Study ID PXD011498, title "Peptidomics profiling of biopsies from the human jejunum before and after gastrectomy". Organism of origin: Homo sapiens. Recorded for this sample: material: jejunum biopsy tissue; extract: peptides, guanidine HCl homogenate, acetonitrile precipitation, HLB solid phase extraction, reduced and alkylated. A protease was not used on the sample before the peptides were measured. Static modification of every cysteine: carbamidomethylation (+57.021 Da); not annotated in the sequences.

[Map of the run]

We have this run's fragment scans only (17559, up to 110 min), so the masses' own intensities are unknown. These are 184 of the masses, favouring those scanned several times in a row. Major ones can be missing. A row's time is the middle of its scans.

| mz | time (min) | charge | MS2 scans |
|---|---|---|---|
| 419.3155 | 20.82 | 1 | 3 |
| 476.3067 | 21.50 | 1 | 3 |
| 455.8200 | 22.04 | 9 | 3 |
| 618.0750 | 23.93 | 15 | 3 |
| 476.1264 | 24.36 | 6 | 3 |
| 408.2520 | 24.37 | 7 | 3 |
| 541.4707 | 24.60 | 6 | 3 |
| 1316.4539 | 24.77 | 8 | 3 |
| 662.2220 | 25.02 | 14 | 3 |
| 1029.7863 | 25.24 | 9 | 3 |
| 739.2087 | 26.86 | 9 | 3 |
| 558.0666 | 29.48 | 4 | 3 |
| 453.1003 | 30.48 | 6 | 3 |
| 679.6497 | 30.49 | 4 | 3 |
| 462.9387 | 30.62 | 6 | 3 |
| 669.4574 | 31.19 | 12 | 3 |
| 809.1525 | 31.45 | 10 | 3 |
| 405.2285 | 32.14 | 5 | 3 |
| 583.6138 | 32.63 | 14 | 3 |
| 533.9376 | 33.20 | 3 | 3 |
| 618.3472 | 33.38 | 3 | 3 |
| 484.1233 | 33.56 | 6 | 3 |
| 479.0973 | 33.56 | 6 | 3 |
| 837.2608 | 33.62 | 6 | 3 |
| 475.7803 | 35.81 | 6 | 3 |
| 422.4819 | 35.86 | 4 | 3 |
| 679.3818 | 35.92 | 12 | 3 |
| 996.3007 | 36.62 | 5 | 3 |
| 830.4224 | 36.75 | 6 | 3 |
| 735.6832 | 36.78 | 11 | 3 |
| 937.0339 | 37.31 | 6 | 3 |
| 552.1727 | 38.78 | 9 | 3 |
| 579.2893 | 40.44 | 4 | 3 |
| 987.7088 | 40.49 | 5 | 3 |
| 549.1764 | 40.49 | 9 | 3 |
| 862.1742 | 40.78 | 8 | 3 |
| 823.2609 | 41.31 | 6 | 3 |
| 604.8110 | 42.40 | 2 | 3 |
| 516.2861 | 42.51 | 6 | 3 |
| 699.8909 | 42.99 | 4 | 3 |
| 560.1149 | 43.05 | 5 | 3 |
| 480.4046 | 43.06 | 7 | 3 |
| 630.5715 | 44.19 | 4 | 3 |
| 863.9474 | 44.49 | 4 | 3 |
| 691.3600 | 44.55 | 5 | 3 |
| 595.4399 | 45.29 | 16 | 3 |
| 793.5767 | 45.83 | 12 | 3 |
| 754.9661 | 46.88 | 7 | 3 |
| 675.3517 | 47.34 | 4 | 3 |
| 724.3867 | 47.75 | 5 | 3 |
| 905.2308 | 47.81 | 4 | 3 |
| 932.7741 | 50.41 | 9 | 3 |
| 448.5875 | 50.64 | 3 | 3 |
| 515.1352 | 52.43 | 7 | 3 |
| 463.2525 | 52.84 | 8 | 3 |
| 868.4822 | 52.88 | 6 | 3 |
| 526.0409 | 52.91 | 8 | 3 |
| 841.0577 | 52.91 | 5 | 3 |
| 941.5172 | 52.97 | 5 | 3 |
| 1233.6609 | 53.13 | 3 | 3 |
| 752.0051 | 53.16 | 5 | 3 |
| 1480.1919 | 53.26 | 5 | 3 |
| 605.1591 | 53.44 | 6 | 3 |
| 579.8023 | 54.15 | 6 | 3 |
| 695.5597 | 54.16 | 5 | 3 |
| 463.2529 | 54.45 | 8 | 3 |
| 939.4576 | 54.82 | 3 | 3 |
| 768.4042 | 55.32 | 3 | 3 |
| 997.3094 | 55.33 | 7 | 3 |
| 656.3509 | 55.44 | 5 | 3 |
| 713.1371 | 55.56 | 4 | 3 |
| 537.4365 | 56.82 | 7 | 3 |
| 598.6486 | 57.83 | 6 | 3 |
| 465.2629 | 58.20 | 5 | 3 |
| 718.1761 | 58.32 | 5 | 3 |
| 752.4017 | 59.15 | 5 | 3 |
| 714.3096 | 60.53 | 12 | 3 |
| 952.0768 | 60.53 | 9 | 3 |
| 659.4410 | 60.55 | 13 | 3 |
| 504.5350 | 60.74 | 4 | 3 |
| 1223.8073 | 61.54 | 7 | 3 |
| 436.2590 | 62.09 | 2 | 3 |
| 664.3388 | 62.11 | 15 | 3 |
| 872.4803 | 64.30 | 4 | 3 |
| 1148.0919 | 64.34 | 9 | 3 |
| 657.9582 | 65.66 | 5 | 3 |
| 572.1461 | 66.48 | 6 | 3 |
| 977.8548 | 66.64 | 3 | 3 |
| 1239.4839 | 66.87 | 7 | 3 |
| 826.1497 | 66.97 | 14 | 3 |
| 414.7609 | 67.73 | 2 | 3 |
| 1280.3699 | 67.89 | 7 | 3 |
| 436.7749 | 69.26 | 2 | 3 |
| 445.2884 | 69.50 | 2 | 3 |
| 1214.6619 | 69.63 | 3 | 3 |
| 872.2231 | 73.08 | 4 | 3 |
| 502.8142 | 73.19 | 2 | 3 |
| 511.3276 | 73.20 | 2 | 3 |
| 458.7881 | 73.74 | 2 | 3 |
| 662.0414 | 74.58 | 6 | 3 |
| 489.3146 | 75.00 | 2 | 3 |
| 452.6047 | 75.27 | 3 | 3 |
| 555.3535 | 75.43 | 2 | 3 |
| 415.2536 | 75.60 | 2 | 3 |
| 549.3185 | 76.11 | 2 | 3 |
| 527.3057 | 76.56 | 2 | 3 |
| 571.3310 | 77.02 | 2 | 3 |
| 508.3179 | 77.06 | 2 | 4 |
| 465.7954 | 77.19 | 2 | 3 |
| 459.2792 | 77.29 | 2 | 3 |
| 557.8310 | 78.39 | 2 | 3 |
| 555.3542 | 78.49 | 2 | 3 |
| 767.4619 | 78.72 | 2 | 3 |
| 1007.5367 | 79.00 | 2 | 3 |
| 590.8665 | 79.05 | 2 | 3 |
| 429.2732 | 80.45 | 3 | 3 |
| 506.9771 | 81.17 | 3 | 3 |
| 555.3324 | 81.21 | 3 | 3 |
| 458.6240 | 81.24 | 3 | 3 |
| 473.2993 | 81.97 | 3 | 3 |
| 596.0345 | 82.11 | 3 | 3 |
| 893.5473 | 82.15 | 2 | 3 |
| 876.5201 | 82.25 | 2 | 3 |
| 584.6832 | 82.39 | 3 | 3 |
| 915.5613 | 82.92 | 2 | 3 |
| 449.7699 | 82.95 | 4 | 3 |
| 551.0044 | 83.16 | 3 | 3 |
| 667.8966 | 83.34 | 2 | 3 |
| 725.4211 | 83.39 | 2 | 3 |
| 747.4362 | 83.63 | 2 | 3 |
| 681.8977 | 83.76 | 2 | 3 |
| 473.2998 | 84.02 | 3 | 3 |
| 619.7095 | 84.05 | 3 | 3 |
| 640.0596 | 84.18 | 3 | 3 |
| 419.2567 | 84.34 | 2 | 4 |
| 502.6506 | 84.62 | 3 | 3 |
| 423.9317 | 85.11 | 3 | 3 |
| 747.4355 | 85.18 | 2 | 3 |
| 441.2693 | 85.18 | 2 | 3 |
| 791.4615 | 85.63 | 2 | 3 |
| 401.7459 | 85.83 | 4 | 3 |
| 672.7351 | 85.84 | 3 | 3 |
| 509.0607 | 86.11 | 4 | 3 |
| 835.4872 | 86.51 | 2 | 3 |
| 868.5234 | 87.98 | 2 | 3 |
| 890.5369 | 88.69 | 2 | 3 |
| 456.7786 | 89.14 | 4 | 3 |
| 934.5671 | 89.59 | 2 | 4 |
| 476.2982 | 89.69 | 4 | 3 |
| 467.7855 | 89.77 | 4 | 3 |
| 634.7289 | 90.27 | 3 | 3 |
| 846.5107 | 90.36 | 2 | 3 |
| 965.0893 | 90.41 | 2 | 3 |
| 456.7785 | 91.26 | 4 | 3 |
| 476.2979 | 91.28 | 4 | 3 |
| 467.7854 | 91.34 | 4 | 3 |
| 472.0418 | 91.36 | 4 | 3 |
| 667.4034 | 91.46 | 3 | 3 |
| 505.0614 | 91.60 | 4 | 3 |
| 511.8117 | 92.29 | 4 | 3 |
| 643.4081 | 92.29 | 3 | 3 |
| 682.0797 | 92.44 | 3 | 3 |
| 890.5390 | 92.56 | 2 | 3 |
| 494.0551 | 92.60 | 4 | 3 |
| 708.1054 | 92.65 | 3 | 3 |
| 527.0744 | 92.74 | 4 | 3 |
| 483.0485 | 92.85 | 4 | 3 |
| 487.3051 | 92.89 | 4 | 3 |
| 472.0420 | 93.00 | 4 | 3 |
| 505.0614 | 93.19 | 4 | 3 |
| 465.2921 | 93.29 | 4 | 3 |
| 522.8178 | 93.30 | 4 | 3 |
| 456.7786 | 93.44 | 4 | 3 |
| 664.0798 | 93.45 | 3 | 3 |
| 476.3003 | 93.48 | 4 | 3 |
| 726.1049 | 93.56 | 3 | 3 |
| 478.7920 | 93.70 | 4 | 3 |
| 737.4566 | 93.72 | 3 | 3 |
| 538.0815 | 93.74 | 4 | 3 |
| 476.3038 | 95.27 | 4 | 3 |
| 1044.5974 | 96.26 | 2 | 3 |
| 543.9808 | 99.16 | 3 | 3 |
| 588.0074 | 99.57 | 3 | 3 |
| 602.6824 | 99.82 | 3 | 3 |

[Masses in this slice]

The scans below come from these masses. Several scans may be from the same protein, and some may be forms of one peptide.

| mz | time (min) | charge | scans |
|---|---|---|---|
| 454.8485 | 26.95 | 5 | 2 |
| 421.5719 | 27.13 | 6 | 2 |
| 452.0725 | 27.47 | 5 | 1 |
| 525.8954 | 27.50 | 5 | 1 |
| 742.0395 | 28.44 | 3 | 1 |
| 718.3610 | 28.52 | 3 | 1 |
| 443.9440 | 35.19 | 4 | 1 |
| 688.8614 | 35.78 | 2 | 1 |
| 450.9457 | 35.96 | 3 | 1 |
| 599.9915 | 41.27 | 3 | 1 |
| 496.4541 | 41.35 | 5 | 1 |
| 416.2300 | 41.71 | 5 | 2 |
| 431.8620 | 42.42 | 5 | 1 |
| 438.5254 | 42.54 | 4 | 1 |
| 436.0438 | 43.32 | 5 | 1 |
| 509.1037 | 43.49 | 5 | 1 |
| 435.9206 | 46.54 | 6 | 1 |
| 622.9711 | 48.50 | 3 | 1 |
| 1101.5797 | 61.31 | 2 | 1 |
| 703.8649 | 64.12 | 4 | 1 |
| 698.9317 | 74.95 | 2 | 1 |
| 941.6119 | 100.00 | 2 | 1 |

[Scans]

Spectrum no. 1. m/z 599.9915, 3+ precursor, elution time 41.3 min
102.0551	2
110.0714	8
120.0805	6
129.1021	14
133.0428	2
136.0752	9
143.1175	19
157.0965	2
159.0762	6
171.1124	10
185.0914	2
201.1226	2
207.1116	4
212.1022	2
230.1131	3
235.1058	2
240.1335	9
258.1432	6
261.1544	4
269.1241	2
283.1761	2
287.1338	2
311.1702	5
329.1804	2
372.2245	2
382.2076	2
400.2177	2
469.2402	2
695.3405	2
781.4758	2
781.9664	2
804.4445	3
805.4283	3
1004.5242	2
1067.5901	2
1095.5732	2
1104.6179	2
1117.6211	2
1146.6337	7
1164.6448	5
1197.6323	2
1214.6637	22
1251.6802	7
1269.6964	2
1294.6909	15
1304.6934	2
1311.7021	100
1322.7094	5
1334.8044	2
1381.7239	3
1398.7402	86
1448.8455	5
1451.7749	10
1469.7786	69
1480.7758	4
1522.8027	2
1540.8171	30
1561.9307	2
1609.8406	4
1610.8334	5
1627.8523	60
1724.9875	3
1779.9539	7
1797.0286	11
Proposed peptide: GLSAASPPLAETGAPRRF
Est. probability: 0.99
Ions assigned: y7+ at 804.4445, y9+ at 1004.5242, y11+ at 1214.6637, y12+ at 1311.7021, y13+ at 1398.7402, y14+ at 1469.7786, y15+ at 1540.8171, y16+ at 1627.8523, b2+ at 171.1124, b3+ at 258.1432, b4+ at 329.1804, b5+ at 400.2177, b12+ at 1095.5732, y11-NH3+ at 1197.6323, y12-NH3+ at 1294.6909, y13-NH3+ at 1381.7239, y14-H2O+ at 1451.7749, y15-H2O+ at 1522.8027, y16-H2O+ at 1609.8406, y16-NH3+ at 1610.8334, y16-H2O++ at 805.4283, b3-H2O+ at 240.1335, b4-H2O+ at 311.1702, b5-H2O+ at 382.2076, b6-H2O+ at 469.2402, a2+ at 143.1175, a5+ at 372.2245, int SP-CO at 157.0965, int SA at 159.0762, int SP at 185.0914, int LS at 201.1226, int SAA-H2O at 212.1022, int SAA at 230.1131, immonium E at 102.0551, immonium F at 120.0805

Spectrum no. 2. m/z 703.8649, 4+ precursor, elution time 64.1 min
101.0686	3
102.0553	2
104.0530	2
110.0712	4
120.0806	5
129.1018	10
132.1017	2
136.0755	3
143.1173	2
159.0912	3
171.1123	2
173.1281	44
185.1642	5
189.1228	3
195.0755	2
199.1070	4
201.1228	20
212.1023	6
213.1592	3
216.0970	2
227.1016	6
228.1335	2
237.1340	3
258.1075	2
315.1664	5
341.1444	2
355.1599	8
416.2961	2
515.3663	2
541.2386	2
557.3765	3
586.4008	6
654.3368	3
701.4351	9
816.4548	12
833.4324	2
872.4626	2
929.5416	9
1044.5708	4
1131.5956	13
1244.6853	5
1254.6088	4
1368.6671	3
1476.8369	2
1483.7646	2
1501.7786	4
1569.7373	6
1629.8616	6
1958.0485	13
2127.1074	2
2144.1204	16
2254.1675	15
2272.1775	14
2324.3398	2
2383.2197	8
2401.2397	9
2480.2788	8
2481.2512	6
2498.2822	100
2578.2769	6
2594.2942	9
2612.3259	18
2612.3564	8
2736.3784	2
Proposed peptide: SLNPEQWSQLKEQISDIDDAVRKL
Est. probability: 0.99
Ions assigned: y1+ at 132.1017, y3+ at 416.2961, y4+ at 515.3663, y5+ at 586.4008, y6+ at 701.4351, y7+ at 816.4548, y8+ at 929.5416, y9+ at 1044.5708, y10+ at 1131.5956, y11+ at 1244.6853, y13+ at 1501.7786, y14+ at 1629.8616, y17+ at 1958.0485, y18+ at 2144.1204, y19+ at 2272.1775, y20+ at 2401.2397, y21+ at 2498.2822, y21+++ at 833.4324, y22+ at 2612.3259, b2+ at 201.1228, b3+ at 315.1664, y13-H2O+ at 1483.7646, y18-NH3+ at 2127.1074, y19-H2O+ at 2254.1675, y20-H2O+ at 2383.2197, y21-H2O+ at 2480.2788, y21-NH3+ at 2481.2512, y22-H2O+ at 2594.2942, a2+ at 173.1281, int AV-CO at 143.1173, int AV at 171.1123, int PE-CO at 199.1070, int NP at 212.1023, int SQ at 216.0970, int PE at 227.1016, int LN at 228.1335, int EQ at 258.1075, int NPE at 341.1444, int PEQ at 355.1599, int PEQW at 541.2386, immonium E at 102.0553, immonium W at 159.0912

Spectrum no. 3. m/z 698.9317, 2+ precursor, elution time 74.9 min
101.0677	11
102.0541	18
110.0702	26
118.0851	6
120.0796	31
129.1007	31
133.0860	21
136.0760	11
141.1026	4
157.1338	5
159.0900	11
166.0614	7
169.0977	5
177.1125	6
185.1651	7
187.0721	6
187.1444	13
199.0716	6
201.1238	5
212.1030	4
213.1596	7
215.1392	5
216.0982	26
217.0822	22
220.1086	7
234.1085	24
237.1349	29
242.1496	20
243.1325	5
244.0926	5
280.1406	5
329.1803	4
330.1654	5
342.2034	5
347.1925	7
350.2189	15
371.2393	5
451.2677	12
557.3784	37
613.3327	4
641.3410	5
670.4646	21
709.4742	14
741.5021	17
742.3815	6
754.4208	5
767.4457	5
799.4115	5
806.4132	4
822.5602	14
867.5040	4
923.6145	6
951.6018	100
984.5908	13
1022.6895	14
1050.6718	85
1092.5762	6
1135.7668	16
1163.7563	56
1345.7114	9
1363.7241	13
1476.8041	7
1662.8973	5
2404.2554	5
Proposed peptide: AAILRAILEVLQS
Est. probability: 0.90
Ions assigned: y2+ at 234.1085, y3+ at 347.1925, b7+ at 709.4742, b8+ at 822.5602, b9+ at 951.6018, b10+ at 1050.6718, b11+ at 1163.7563, y2-H2O+ at 216.0982, y2-NH3+ at 217.0822, y3-H2O+ at 329.1803, y3-NH3+ at 330.1654, a11+ at 1135.7668, int LEV at 342.2034, immonium E at 102.0541

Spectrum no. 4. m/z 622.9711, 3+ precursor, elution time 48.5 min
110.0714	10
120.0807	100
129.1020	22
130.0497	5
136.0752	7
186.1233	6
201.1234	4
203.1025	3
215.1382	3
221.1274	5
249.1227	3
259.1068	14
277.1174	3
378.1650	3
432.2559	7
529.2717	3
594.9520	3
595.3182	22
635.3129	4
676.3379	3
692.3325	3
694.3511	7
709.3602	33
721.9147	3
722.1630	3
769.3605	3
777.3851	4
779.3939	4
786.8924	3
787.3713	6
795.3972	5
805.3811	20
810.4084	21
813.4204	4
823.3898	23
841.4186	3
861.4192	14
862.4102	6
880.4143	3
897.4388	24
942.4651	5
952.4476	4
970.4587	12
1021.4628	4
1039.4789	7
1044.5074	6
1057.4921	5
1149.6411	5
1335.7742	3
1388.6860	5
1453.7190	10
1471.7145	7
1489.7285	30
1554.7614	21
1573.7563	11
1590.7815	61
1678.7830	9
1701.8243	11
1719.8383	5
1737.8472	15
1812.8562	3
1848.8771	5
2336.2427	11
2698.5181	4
Proposed peptide: (+42.01)-SFTTRSTFSTNYRSLG
Est. probability: 0.99
Ions assigned: y4+ at 432.2559, y5+ at 595.3182, y6+ at 709.3602, y7+ at 810.4084, y8+ at 897.4388, y9+ at 1044.5074, y12+ at 1388.6860, y13+ at 1489.7285, y14+ at 1590.7815, y15+ at 1737.8472, b1+ at 130.0497, b2+ at 277.1174, b3+ at 378.1650, b5+ at 635.3129, b7+ at 823.3898, b8+ at 970.4587, b9+ at 1057.4921, b14+ at 1678.7830, y6-NH3+ at 692.3325, y8-NH3+ at 880.4143, y13-H2O+ at 1471.7145, y14-H2O++ at 786.8924, y15-H2O+ at 1719.8383, b2-H2O+ at 259.1068, b7-H2O+ at 805.3811, b8-H2O+ at 952.4476, b9-H2O+ at 1039.4789, b13-H2O++ at 787.3713, a2+ at 249.1227, a7+ at 795.3972, a8+ at 942.4651, int SL at 201.1234, int TT at 203.1025, immonium F at 120.0807, immonium Y at 136.0752

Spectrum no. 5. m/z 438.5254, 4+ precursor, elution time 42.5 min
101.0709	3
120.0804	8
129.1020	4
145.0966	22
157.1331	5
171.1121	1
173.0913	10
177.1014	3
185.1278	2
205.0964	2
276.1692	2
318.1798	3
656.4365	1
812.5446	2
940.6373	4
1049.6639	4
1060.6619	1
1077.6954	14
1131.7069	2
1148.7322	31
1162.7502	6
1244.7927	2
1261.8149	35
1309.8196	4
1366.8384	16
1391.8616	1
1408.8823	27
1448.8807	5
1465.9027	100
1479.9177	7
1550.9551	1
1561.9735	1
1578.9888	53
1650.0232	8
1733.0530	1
Proposed peptide: TALGFLAHKRGLLVRV
Est. probability: 0.99
Ions assigned: y6+ at 656.4365, y7+ at 812.5446, y8+ at 940.6373, y9+ at 1077.6954, y10+ at 1148.7322, y11+ at 1261.8149, y12+ at 1408.8823, y13+ at 1465.9027, y14+ at 1578.9888, y15+ at 1650.0232, b2+ at 173.0913, y9-NH3+ at 1060.6619, y10-NH3+ at 1131.7069, y11-NH3+ at 1244.7927, y12-NH3+ at 1391.8616, y13-NH3+ at 1448.8807, y14-NH3+ at 1561.9735, a2+ at 145.0966, int AL-CO at 157.1331, int LG at 171.1121, int GF-CO at 177.1014, int AL at 185.1278, int GF at 205.0964, int LGF at 318.1798, immonium F at 120.0804

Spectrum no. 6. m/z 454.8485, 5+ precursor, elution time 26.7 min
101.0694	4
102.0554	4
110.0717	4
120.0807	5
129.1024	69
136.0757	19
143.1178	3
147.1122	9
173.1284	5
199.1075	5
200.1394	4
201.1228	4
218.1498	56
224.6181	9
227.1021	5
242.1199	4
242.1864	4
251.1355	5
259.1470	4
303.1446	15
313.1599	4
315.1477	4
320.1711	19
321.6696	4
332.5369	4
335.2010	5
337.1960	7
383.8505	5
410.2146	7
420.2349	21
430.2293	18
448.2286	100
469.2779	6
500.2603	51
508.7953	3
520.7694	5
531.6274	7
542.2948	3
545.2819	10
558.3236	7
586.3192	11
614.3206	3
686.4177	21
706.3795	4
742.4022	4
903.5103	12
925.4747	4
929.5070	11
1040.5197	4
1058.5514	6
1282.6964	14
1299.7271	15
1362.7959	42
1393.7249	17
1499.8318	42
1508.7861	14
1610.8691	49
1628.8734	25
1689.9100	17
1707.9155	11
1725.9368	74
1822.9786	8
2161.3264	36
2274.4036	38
Proposed peptide: YRQPPESLKLEAGDKKPDAK
Est. probability: 0.99
Ions assigned: y1+ at 147.1122, y2+ at 218.1498, y4+ at 430.2293, y5+ at 558.3236, y6+ at 686.4177, y9+ at 929.5070, y10+ at 1058.5514, y11++ at 586.3192, y12+ at 1299.7271, y14+ at 1499.8318, y15+ at 1628.8734, y16+ at 1725.9368, y17+ at 1822.9786, b2+ at 320.1711, b3+ at 448.2286, b3++ at 224.6181, b4+ at 545.2819, b5++ at 321.6696, y1-H2O+ at 129.1024, y2-H2O+ at 200.1394, y2-NH3+ at 201.1228, y6-NH3++ at 335.2010, y10-H2O++ at 520.7694, y12-NH3+ at 1282.6964, y15-H2O+ at 1610.8691, y16-H2O+ at 1707.9155, b2-NH3+ at 303.1446, b5-NH3++ at 313.1599, a3+ at 420.2349, int PE-CO at 199.1075, int PE at 227.1021, int LK at 242.1864, int DKKP at 469.2779, immonium Q at 101.0694, immonium E at 102.0554, immonium Y at 136.0757

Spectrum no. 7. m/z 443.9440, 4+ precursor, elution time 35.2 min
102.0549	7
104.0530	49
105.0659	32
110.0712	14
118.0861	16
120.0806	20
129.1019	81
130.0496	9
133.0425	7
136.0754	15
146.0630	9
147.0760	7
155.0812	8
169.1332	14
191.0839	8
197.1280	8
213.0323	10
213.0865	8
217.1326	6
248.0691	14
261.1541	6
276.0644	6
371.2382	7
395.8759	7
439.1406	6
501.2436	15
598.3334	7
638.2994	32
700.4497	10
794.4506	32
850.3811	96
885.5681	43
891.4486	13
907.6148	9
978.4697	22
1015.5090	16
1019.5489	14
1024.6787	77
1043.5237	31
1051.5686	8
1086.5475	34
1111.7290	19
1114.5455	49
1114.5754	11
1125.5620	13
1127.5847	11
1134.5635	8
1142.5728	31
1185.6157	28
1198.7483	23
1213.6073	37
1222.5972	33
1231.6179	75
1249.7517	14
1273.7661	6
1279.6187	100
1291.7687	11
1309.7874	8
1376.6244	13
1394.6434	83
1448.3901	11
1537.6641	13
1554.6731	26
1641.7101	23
Proposed peptide: MSCDGPFKPDHYRY
Est. probability: 0.99
Ions assigned: y3+ at 501.2436, y4+ at 638.2994, y6+ at 850.3811, y7+ at 978.4697, y9+ at 1222.5972, y10+ at 1279.6187, y11+ at 1394.6434, y12+ at 1554.6731, y13+ at 1641.7101, y11-H2O+ at 1376.6244, a2+ at 191.0839, immonium M at 104.0530, immonium H at 110.0712, immonium F at 120.0806, immonium C(cam) at 133.0425, immonium Y at 136.0754

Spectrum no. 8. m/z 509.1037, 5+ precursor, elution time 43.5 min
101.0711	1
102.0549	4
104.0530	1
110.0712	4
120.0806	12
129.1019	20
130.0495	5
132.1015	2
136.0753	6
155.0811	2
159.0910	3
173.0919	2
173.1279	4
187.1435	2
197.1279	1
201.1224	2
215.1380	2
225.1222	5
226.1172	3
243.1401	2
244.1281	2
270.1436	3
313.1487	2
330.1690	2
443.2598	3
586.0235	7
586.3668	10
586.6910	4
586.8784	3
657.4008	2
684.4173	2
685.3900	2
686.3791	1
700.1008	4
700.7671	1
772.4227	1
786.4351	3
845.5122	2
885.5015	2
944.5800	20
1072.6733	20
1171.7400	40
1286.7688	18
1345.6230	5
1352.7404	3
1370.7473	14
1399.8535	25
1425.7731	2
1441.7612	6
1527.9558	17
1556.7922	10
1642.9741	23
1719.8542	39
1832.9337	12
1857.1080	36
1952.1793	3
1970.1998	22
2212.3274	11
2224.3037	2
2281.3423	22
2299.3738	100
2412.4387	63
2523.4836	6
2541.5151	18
Proposed peptide: (+42.01)-SLSNKLTLDKLDVKGKRVVMRV
Est. probability: 0.99
Ions assigned: y8+ at 944.5800, y9+ at 1072.6733, y10+ at 1171.7400, y11+ at 1286.7688, y12+ at 1399.8535, y13+ at 1527.9558, y14+ at 1642.9741, y15+++ at 586.0235, y16+ at 1857.1080, y17+ at 1970.1998, y17+++ at 657.4008, y18+++ at 700.1008, y19+ at 2212.3274, y20+ at 2299.3738, y21+ at 2412.4387, b1+ at 130.0495, b3+ at 330.1690, b6+ at 685.3900, b7+ at 786.4351, b12+ at 1370.7473, y17-H2O+ at 1952.1793, y20-H2O+ at 2281.3423, b2-H2O+ at 225.1222, b12-H2O+ at 1352.7404, a1+ at 102.0549, a2+ at 215.1380, int LS-CO at 173.1279, int LS at 201.1224, int DK at 244.1281, int LSNK at 443.2598, immonium M at 104.0530

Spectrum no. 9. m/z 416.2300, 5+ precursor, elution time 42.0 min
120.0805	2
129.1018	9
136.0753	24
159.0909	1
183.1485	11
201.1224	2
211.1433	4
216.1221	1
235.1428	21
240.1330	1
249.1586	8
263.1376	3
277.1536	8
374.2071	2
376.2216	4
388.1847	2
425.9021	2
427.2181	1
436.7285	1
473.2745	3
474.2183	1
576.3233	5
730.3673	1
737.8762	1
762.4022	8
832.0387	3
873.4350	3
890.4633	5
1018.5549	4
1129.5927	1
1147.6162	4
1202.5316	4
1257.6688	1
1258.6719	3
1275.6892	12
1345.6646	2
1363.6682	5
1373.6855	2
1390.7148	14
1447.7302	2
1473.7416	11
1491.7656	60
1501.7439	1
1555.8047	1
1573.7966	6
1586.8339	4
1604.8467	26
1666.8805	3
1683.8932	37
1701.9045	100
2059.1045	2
Proposed peptide: IYVPLTDKEKQWSRWK
Est. probability: 0.99
Ions assigned: y4+ at 576.3233, y5+ at 762.4022, y6+ at 890.4633, y7+ at 1018.5549, y9+ at 1275.6892, y9+++ at 425.9021, y10+ at 1390.7148, y11+ at 1491.7656, y12+ at 1604.8467, y13+ at 1701.9045, b2+ at 277.1536, b3+ at 376.2216, b4+ at 473.2745, y1-H2O+ at 129.1018, y6-NH3+ at 873.4350, y6-H2O++ at 436.7285, y8-H2O+ at 1129.5927, y9-NH3+ at 1258.6719, y10-NH3+ at 1373.6855, y11-NH3++ at 737.8762, y12-H2O+ at 1586.8339, y13-H2O+ at 1683.8932, a2+ at 249.1586, int PL-CO at 183.1485, int PL at 211.1433, int YV-CO at 235.1428, int YV at 263.1376, int PLTD at 427.2181, int TDKE at 474.2183, immonium Y at 136.0753, immonium W at 159.0909

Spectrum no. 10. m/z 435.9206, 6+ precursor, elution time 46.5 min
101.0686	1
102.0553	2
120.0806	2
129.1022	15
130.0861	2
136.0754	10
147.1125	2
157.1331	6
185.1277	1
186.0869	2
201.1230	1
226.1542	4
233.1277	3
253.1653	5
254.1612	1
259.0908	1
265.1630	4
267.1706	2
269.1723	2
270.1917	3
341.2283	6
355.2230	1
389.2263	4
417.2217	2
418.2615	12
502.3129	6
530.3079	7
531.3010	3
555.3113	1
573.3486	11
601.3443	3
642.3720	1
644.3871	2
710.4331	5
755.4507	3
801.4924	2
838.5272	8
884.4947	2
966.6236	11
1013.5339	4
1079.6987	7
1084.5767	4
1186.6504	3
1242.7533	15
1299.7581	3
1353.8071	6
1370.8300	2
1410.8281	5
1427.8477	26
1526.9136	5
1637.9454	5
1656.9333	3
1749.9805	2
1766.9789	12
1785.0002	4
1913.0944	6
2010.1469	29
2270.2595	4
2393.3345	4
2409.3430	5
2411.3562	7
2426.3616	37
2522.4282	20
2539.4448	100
Proposed peptide: ALRPYPKEEVGQYLKKFRLFK
Est. probability: 0.99
Ions assigned: y1+ at 147.1125, y5+ at 710.4331, y6+ at 838.5272, y7+ at 966.6236, y8+ at 1079.6987, y10+ at 1370.8300, y11+ at 1427.8477, y12+ at 1526.9136, y14+ at 1785.0002, y15+ at 1913.0944, y16+ at 2010.1469, y18+ at 2270.2595, y19+ at 2426.3616, y20+ at 2539.4448, b2+ at 185.1277, b3+ at 341.2283, b5+ at 601.3443, b9+ at 1084.5767, y1-H2O+ at 129.1022, y1-NH3+ at 130.0861, y10-NH3+ at 1353.8071, y11-NH3+ at 1410.8281, y12-NH3++ at 755.4507, y13-H2O+ at 1637.9454, y14-H2O+ at 1766.9789, y14-NH3++ at 884.4947, y19-NH3+ at 2409.3430, y20-NH3+ at 2522.4282, a2+ at 157.1331, a5+ at 573.3486, int GQ at 186.0869, int PK at 226.1542, int RP at 254.1612, int EE at 259.0908, int LR at 270.1917, int RPY at 417.2217, int LRPY at 530.3079, immonium E at 102.0553, immonium F at 120.0806, immonium Y at 136.0754

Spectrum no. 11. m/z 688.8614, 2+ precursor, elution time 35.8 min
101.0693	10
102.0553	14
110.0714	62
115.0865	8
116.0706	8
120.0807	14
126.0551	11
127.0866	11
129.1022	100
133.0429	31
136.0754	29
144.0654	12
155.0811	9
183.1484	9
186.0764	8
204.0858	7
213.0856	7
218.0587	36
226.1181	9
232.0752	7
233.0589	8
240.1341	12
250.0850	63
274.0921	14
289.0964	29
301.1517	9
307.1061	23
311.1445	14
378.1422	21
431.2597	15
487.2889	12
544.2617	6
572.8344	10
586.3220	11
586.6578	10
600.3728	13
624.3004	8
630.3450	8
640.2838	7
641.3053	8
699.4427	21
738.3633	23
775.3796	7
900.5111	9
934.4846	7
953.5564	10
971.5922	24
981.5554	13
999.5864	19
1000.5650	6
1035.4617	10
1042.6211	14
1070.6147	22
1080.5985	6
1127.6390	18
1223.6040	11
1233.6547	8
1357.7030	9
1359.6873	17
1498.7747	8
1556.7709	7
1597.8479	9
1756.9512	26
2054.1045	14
Proposed peptide: (+42.01)-TSKKLVNSVAGCA
Est. probability: 0.99
Ions assigned: y2+ at 250.0850, y3+ at 307.1061, y4+ at 378.1422, y12+ at 1233.6547, b1+ at 144.0654, b4+ at 487.2889, b5+ at 600.3728, b6+ at 699.4427, b8+ at 900.5111, b9+ at 999.5864, b10+ at 1070.6147, b11+ at 1127.6390, y2-H2O+ at 232.0752, y3-H2O+ at 289.0964, b2-H2O+ at 213.0856, b9-H2O+ at 981.5554, a1+ at 116.0706, a9+ at 971.5922, a10+ at 1042.6211, int VNS at 301.1517, immonium C(cam) at 133.0429

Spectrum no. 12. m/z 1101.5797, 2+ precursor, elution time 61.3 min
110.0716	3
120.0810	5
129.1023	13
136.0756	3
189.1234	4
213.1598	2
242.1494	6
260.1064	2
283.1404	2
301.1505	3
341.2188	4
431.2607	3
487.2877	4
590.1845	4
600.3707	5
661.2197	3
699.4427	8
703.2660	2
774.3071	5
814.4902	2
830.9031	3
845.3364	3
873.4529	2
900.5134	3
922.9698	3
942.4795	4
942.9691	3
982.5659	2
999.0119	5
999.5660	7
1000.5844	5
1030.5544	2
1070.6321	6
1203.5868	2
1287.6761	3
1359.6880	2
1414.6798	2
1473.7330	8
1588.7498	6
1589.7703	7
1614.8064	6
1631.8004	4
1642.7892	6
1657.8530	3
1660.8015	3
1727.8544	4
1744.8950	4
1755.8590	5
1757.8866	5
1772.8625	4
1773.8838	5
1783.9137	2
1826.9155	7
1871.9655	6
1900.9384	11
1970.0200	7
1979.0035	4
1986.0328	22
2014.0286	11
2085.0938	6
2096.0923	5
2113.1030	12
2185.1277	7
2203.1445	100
Relative to scan 11, this peptide measures about 825.44 Da heavier. Recurring here: that scan's b4+, b5+, b6+, b8+, b9+ and b10+. Moved by the same mass: scan 11's y4+ to 1203.5868 (y13+ here).
Proposed peptide: (+42.01)-TSKKLVNSVAGCADDALAGLVA
Est. probability: 0.99
Ions assigned: y2+ at 189.1234, y13+ at 1203.5868, b4+ at 487.2877, b5+ at 600.3707, b6+ at 699.4427, b8+ at 900.5134, b9+ at 999.5660, b10+ at 1070.6321, b12+ at 1287.6761, b14+ at 1473.7330, b15+ at 1588.7498, b17+ at 1772.8625, b19+ at 1900.9384, b20+ at 2014.0286, b21+ at 2113.1030, y4-H2O+ at 341.2188, b9-NH3+ at 982.5659, b16-NH3+ at 1642.7892, b17-NH3+ at 1755.8590, b18-NH3+ at 1826.9155, b20-NH3++ at 999.0119, b21-NH3+ at 2096.0923, a17+ at 1744.8950, a20+ at 1986.0328, a21+ at 2085.0938, int LAG at 242.1494, int VNS-H2O at 283.1404, int VNS at 301.1505

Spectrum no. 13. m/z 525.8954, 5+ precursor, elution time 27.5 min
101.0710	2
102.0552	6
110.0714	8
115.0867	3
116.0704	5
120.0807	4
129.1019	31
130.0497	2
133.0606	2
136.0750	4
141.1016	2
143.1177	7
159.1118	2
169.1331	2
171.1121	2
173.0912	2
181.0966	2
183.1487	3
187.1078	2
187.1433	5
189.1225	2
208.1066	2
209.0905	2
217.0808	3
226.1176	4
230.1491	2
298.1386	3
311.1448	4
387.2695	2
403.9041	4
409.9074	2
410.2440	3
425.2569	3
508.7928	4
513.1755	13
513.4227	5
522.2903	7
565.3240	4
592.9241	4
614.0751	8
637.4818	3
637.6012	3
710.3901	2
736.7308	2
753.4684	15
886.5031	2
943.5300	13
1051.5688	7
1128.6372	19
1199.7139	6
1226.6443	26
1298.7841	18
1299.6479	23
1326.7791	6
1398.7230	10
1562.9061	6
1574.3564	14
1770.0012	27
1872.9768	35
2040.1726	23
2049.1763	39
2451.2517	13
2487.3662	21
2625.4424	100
Proposed peptide: TTTRRIVDGKVVSETNDTKVLRH
Est. probability: 0.90
Ions assigned: y3+ at 425.2569, y6+ at 753.4684, y11+ at 1299.6479, y12+ at 1398.7230, b8+ at 943.5300, b10+ at 1128.6372, b11+++ at 409.9074, b12+ at 1326.7791, b17+ at 1872.9768, b19++ at 1051.5688, a12+ at 1298.7841, precursor-H2O^5 at 522.2903, immonium E at 102.0552, immonium H at 110.0714, b11+++ 13C at 410.2440

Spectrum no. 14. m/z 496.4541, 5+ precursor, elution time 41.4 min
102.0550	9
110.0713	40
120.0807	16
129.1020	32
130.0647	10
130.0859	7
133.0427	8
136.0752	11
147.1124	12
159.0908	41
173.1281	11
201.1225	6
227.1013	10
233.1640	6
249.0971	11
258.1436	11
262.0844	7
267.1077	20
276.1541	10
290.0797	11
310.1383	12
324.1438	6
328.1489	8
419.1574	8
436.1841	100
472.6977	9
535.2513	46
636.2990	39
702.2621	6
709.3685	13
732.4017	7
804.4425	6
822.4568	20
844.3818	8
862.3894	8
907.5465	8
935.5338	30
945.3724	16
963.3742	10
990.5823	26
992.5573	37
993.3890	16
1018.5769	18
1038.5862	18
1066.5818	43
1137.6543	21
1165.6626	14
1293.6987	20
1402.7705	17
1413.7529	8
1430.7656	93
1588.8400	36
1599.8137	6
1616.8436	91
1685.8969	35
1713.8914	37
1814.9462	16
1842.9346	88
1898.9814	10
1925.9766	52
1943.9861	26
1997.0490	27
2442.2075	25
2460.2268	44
Proposed peptide: HEWKKLIMVQHWPETVCEK
Est. probability: 0.99
Ions assigned: y1+ at 147.1124, y2+ at 276.1541, y3+ at 436.1841, y4+ at 535.2513, y5+ at 636.2990, y7+ at 862.3894, b2+ at 267.1077, b5+ at 709.3685, b6+ at 822.4568, b7+ at 935.5338, b8+ at 1066.5818, b10+ at 1293.6987, b11+ at 1430.7656, b12+ at 1616.8436, b13+ at 1713.8914, b14+ at 1842.9346, b15+ at 1943.9861, y1-H2O+ at 129.1020, y1-NH3+ at 130.0859, y2-H2O+ at 258.1436, y3-NH3+ at 419.1574, y5-NH3++ at 310.1383, y7-H2O+ at 844.3818, b2-H2O+ at 249.0971, b6-H2O+ at 804.4425, b11-NH3+ at 1413.7529, b12-NH3+ at 1599.8137, b15-H2O+ at 1925.9766, a7+ at 907.5465, a8+ at 1038.5862, a11+ at 1402.7705, a12+ at 1588.8400, a13+ at 1685.8969, a14+ at 1814.9462, int TV-CO at 173.1281, int TV at 201.1225, int PE at 227.1013, int CE-CO at 262.0844, int CE at 290.0797, int HW at 324.1438, int PET at 328.1489, immonium E at 102.0550, immonium H at 110.0713, immonium C(cam) at 133.0427, immonium W at 159.0908

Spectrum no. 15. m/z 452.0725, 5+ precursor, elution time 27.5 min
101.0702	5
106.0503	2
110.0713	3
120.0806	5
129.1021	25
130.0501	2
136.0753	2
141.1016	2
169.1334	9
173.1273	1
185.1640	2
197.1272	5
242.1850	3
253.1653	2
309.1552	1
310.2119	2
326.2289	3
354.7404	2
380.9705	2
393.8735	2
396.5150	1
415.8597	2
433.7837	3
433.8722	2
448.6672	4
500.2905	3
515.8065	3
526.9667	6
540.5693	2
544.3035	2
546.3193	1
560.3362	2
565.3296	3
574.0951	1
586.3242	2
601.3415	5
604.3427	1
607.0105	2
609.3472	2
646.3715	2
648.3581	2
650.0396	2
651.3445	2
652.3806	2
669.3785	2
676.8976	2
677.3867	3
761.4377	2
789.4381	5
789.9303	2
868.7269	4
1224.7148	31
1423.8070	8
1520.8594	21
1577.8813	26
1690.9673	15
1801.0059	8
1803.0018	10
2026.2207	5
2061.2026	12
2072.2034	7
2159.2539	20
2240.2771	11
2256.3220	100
Proposed peptide: PVLKQLGPAQPKKRPDRGALS
Est. probability: 0.99
Ions assigned: y1+ at 106.0503, y9++ at 500.2905, y11+ at 1224.7148, y12++ at 676.8976, y13+ at 1423.8070, y14+ at 1520.8594, y15+ at 1577.8813, y15++ at 789.4381, y16+ at 1690.9673, y17+++ at 607.0105, y20+ at 2159.2539, b2+ at 197.1272, b3+ at 310.2119, b11++ at 565.3296, y11-NH3++ at 604.3427, y17-H2O+ at 1801.0059, a2+ at 169.1334, precursor-NH3^5 at 448.6672, precursor+ at 2256.3220, immonium Q at 101.0702

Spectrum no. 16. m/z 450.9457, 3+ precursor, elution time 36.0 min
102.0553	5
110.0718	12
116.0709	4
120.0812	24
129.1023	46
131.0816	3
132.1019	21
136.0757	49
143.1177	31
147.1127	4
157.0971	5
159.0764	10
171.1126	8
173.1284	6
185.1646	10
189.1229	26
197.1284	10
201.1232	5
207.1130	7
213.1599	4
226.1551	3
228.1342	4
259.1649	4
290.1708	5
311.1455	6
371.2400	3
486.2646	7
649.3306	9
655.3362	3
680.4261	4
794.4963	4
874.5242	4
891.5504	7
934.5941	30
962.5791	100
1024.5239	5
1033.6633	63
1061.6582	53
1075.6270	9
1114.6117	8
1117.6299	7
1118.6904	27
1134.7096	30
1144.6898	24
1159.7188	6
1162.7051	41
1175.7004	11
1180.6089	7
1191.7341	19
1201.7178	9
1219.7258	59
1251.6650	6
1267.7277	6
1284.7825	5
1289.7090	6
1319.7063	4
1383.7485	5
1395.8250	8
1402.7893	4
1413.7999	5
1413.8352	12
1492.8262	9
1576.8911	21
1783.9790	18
Proposed peptide: ALRRTVPPAVTGI
Est. probability: 0.99
Ions assigned: y1+ at 132.1019, y2+ at 189.1229, y3+ at 290.1708, b7+ at 794.4963, b8+ at 891.5504, b10+ at 1061.6582, b11+ at 1162.7051, b12+ at 1219.7258, y2-H2O+ at 171.1126, b6-NH3+ at 680.4261, b8-NH3+ at 874.5242, b11-H2O+ at 1144.6898, b12-H2O+ at 1201.7178, a10+ at 1033.6633, a11+ at 1134.7096, a12+ at 1191.7341

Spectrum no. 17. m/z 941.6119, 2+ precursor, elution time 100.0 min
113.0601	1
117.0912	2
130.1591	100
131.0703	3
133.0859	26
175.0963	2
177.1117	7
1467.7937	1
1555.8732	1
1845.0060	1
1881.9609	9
Proposed peptide: no peptide assigned

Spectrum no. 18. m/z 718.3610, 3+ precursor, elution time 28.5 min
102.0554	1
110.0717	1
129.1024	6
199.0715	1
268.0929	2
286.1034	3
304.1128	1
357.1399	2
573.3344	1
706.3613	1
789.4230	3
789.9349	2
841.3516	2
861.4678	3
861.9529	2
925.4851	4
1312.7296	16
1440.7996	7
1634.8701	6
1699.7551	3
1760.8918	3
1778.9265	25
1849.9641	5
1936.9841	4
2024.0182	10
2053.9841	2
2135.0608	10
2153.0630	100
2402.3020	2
Proposed peptide: (+42.01)-SSSAGSGHQPSQSRAIPTRTV
Est. probability: 0.99
Ions assigned: y5+ at 573.3344, y12+ at 1312.7296, y13+ at 1440.7996, y14++ at 789.4230, y15+ at 1634.8701, y16++ at 861.4678, y17+ at 1778.9265, y18+ at 1849.9641, y18++ at 925.4851, y19+ at 1936.9841, y20+ at 2024.0182, b3+ at 304.1128, b8++ at 357.1399, b9+ at 841.3516, y17-H2O+ at 1760.8918, b2-H2O+ at 199.0715, b3-H2O+ at 286.1034, a1+ at 102.0554, precursor+ at 2153.0630, immonium H at 110.0717

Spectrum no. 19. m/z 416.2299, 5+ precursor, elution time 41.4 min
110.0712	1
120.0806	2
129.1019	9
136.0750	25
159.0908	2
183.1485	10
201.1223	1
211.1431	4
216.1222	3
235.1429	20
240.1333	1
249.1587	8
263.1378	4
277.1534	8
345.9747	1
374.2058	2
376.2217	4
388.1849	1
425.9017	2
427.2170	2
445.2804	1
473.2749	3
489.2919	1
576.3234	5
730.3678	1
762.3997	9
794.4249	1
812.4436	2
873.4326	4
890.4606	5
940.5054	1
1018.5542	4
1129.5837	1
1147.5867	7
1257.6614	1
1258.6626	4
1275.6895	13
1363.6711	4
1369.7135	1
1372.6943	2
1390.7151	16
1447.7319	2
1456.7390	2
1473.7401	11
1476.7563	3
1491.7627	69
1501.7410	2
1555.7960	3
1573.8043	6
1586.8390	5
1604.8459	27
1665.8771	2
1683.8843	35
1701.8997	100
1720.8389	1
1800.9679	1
The same precursor as scan 9. Recurring here: scan 9's y6+, y7+, y9+, y9+++, y10+, y11+, y12+ and y13+.
Proposed peptide: IYVPLTDKEKQWSRWK
Est. probability: 0.99
Ions assigned: y3+ at 489.2919, y4+ at 576.3234, y5+ at 762.3997, y6+ at 890.4606, y7+ at 1018.5542, y8+ at 1147.5867, y9+ at 1275.6895, y9+++ at 425.9017, y10+ at 1390.7151, y11+ at 1491.7627, y12+ at 1604.8459, y13+ at 1701.8997, y14+ at 1800.9679, b2+ at 277.1534, b3+ at 376.2217, b4+ at 473.2749, y1-H2O+ at 129.1019, y6-NH3+ at 873.4326, y8-H2O+ at 1129.5837, y9-NH3+ at 1258.6626, y10-H2O+ at 1372.6943, y11-H2O+ at 1473.7401, y12-H2O+ at 1586.8390, y13-H2O+ at 1683.8843, a2+ at 249.1587, a4+ at 445.2804, int PL-CO at 183.1485, int PL at 211.1431, int YV-CO at 235.1429, int YV at 263.1378, int PLTD at 427.2170, immonium Y at 136.0750, immonium W at 159.0908

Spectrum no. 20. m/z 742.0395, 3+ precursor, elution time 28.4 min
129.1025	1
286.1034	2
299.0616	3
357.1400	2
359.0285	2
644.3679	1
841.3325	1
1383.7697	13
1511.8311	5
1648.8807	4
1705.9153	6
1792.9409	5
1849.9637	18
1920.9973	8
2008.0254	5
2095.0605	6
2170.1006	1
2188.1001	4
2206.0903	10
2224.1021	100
Against scan 18, this peptide measures about 71.04 Da heavier. Recurring here: that scan's b8++ and b9+. Moved by the same mass: that scan's y5+ to 644.3679 (y6+ here), y12+ to 1383.7697 (y13+ here), y13+ to 1511.8311 (y14+ here), y15+ to 1705.9153 (y16+ here), y17+ to 1849.9637 (y18+ here).
Proposed peptide: (+42.01)-SSSAGSGHQPSQSRAIPTRTVA
Est. probability: 0.90
Ions assigned: y6+ at 644.3679, y13+ at 1383.7697, y14+ at 1511.8311, y15+ at 1648.8807, y16+ at 1705.9153, y17+ at 1792.9409, y18+ at 1849.9637, y19+ at 1920.9973, y20+ at 2008.0254, y21+ at 2095.0605, b8++ at 357.1400, b9+ at 841.3325, b3-H2O+ at 286.1034, precursor+ at 2224.1021

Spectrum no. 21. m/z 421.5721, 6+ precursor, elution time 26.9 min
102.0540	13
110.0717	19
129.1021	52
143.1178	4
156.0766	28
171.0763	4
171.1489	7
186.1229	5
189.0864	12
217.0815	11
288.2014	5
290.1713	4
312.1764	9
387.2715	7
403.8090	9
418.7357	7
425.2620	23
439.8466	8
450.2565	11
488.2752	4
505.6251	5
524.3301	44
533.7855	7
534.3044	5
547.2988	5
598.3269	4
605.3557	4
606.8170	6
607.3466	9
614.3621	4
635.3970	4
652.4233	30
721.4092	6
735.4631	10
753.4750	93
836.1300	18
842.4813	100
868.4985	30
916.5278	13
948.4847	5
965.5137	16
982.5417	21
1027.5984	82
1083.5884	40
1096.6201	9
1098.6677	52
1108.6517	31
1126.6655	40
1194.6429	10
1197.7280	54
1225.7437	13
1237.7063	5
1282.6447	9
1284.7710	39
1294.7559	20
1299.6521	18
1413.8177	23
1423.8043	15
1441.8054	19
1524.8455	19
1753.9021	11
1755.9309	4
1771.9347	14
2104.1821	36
Compared with scan 13, this peptide measures about 101.05 Da lighter. The peaks in common include scan 13's y3+, y6+ and y11+. Moved by the same mass: scan 13's b8+ to 842.4813 (b7+ here), b10+ to 1027.5984 (b9+ here), b12+ to 1225.7437 (b11+ here), b17+ to 1771.9347 (b16+ here).
Proposed peptide: TTRRIVDGKVVSETNDTKVLRH
Est. probability: 0.99
Ions assigned: y1+ at 156.0766, y2+ at 312.1764, y3+ at 425.2620, y4+ at 524.3301, y5+ at 652.4233, y6+ at 753.4750, y7+ at 868.4985, y7+++ at 290.1713, y8+ at 982.5417, y9+ at 1083.5884, y10++ at 606.8170, y11+ at 1299.6521, b7+ at 842.4813, b8++ at 450.2565, b9+ at 1027.5984, b10+ at 1126.6655, b11+ at 1225.7437, b13+ at 1441.8054, b13++ at 721.4092, b16+ at 1771.9347, y5-NH3+ at 635.3970, y6-H2O+ at 735.4631, y8-NH3+ at 965.5137, y9-NH3++ at 533.7855, y11-NH3+ at 1282.6447, b10-H2O+ at 1108.6517, b12-H2O+ at 1294.7559, b13-H2O+ at 1423.8043, b14-H2O+ at 1524.8455, b16-H2O+ at 1753.9021, a10+ at 1098.6677, a13+ at 1413.8177, precursor-NH3^6 at 418.7357, int GK at 186.1229, int SE-CO at 189.0864, int SE at 217.0815, immonium E at 102.0540, immonium H at 110.0717

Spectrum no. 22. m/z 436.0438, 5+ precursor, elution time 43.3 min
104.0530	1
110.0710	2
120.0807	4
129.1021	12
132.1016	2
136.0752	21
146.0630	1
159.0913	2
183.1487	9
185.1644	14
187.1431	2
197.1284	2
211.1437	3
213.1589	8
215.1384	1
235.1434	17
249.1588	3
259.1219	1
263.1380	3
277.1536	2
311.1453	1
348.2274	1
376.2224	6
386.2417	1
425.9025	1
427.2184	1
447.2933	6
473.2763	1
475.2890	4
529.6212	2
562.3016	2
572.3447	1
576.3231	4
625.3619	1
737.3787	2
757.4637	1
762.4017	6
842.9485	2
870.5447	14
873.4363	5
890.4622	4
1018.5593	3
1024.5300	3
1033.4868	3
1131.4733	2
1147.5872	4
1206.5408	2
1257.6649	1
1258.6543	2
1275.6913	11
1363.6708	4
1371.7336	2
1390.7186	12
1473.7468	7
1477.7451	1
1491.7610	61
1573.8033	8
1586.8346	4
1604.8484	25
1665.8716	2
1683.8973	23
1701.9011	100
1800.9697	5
Against scan 9, the neutral mass is about 99.07 Da heavier. Recurring here: that scan's y6+, y7+, y9+, y9+++, y10+, y11+, y12+ and y13+. Shifted by that mass: scan 9's b2+ to 376.2224 (b3+ here), b3+ to 475.2890 (b4+ here), b4+ to 572.3447 (b5+ here).
Proposed peptide: VIYVPLTDKEKQWSRWK
Est. probability: 0.99
Ions assigned: y4+ at 576.3231, y5+ at 762.4017, y6+ at 890.4622, y7+ at 1018.5593, y8+ at 1147.5872, y9+ at 1275.6913, y9+++ at 425.9025, y10+ at 1390.7186, y11+ at 1491.7610, y12+ at 1604.8484, y13+ at 1701.9011, y14+ at 1800.9697, b2+ at 213.1589, b3+ at 376.2224, b4+ at 475.2890, b5+ at 572.3447, y1-H2O+ at 129.1021, y6-NH3+ at 873.4363, y9-NH3+ at 1258.6543, y11-H2O+ at 1473.7468, y11-H2O++ at 737.3787, y12-H2O+ at 1586.8346, y13-H2O+ at 1683.8973, y13-NH3++ at 842.9485, a2+ at 185.1644, a3+ at 348.2274, a4+ at 447.2933, int PL-CO at 183.1487, int LT-CO at 187.1431, int VP at 197.1284, int PL at 211.1437, int LT at 215.1384, int YV-CO at 235.1434, int IY-CO at 249.1588, int YV at 263.1380, int IY at 277.1536, int KEK at 386.2417, int PLTD at 427.2184, int IYVP at 473.2763, immonium Y at 136.0752, immonium W at 159.0913

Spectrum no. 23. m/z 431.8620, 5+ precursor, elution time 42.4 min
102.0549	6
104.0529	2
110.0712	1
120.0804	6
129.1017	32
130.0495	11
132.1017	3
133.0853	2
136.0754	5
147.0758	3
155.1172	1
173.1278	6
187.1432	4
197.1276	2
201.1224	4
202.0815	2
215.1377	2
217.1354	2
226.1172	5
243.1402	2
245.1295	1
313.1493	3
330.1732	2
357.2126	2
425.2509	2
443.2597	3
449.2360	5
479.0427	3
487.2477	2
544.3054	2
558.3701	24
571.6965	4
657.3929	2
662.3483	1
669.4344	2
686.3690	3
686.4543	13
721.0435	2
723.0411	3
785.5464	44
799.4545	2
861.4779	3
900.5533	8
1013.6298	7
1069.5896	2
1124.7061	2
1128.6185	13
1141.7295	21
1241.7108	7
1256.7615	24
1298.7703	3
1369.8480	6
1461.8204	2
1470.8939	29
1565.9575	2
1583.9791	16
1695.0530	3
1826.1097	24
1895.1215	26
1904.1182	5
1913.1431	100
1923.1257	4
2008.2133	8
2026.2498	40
Relative to scan 8, the neutral mass is about 386.21 Da lighter. The peaks in common include that scan's b1+. Shifted by that mass: scan 8's y8+ to 558.3701 (y5+ here), y9+ to 686.4543 (y6+ here), y10+ to 785.5464 (y7+ here), y11+ to 900.5533 (y8+ here), y12+ to 1013.6298 (y9+ here).
Proposed peptide: (+42.01)-SLSNKLTLDKLDVKGKRVV
Est. probability: 0.95
Ions assigned: y5+ at 558.3701, y6+ at 686.4543, y7+ at 785.5464, y8+ at 900.5533, y9+ at 1013.6298, y10+ at 1141.7295, y11+ at 1256.7615, y12+ at 1369.8480, y13+ at 1470.8939, y14+ at 1583.9791, y16+ at 1826.1097, y17+ at 1913.1431, y18+ at 2026.2498, b1+ at 130.0495, b14++ at 799.4545, y6-NH3+ at 669.4344, y10-NH3+ at 1124.7061, y14-H2O+ at 1565.9575, y15-NH3+ at 1695.0530, y17-H2O+ at 1895.1215, y18-H2O+ at 2008.2133, a1+ at 102.0549, a2+ at 215.1377, int LS-CO at 173.1278, int LS at 201.1224, int SN at 202.0815, int SNK at 330.1732, int LDK at 357.2126, int LSNK at 443.2597

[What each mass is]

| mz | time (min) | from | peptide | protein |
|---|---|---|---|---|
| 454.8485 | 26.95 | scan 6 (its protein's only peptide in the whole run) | YRQPPESLKLEAGDKKPDAK | NDUFS3 (rests on one peptide) |
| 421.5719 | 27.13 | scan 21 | TTRRIVDGKVVSETNDTKVLRH | KRT18 (or a close relative) |
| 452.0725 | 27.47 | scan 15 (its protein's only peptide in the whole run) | PVLKQLGPAQPKKRPDRGALS | CDC42EP5 (rests on one peptide) |
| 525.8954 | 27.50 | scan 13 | TTTRRIVDGKVVSETNDTKVLRH | KRT18 (or a close relative) |
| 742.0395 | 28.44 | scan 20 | (+42.01)-SSSAGSGHQPSQSRAIPTRTVA | EIF4EBP2 |
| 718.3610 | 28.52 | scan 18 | (+42.01)-SSSAGSGHQPSQSRAIPTRTV | EIF4EBP2 |
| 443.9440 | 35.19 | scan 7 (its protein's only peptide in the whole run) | MSCDGPFKPDHYRY | AHCY (rests on one peptide) |
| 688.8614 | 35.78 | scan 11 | (+42.01)-TSKKLVNSVAGCA | TKFC |
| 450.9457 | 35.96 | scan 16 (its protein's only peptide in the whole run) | ALRRTVPPAVTGI | ALDOA (rests on one peptide) |
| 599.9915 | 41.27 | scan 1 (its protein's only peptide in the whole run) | GLSAASPPLAETGAPRRF | PCSK1N (rests on one peptide) |
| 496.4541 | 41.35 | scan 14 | HEWKKLIMVQHWPETVCEK | RNASET2 |
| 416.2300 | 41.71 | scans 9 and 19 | IYVPLTDKEKQWSRWK | PCMT1 |
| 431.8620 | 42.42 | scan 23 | (+42.01)-SLSNKLTLDKLDVKGKRVV | PGK1 |
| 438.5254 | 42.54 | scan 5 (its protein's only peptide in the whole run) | TALGFLAHKRGLLVRV | MAOB (rests on one peptide) |
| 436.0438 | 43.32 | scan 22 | VIYVPLTDKEKQWSRWK | PCMT1 |
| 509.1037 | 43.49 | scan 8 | (+42.01)-SLSNKLTLDKLDVKGKRVVMRV | PGK1 |
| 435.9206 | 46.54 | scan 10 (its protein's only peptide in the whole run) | ALRPYPKEEVGQYLKKFRLFK | PTRHD1 (rests on one peptide) |
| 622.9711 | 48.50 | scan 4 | (+42.01)-SFTTRSTFSTNYRSLG | KRT18 (or a close relative) |
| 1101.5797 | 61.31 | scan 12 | (+42.01)-TSKKLVNSVAGCADDALAGLVA | TKFC |
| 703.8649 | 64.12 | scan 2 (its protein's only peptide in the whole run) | SLNPEQWSQLKEQISDIDDAVRKL | SUB1 (rests on one peptide) |
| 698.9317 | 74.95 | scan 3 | AAILRAILEVLQS | TKFC |
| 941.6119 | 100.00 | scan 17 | unknown | - |

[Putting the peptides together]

- Scans 3, 11 and 12: 3 peptides of Triokinase/FMN cyclase (TKFC, Q3LXA3). These scans cover residues 2-23 and 563-575 of its 575 residues.
- Scans 4, 13 and 21: 3 peptides of Keratin, type I cytoskeletal 18 (KRT18, P05783). These scans cover residues 2-17 and 408-430 of its 430 residues.
- Scans 8 and 23: 2 peptides of Phosphoglycerate kinase 1 (PGK1, P00558). These scans cover residues 2-23 of its 417 residues.
- Scans 9, 19 and 22: 2 peptides of Protein-L-isoaspartate(D-aspartate) O-methyltransferase (PCMT1, P22061). These scans cover residues 211-227 of its 227 residues.
- Scans 18 and 20: 2 peptides of Eukaryotic translation initiation factor 4E-binding protein 2 (EIF4EBP2, Q13542). These scans cover residues 2-23 of its 120 residues.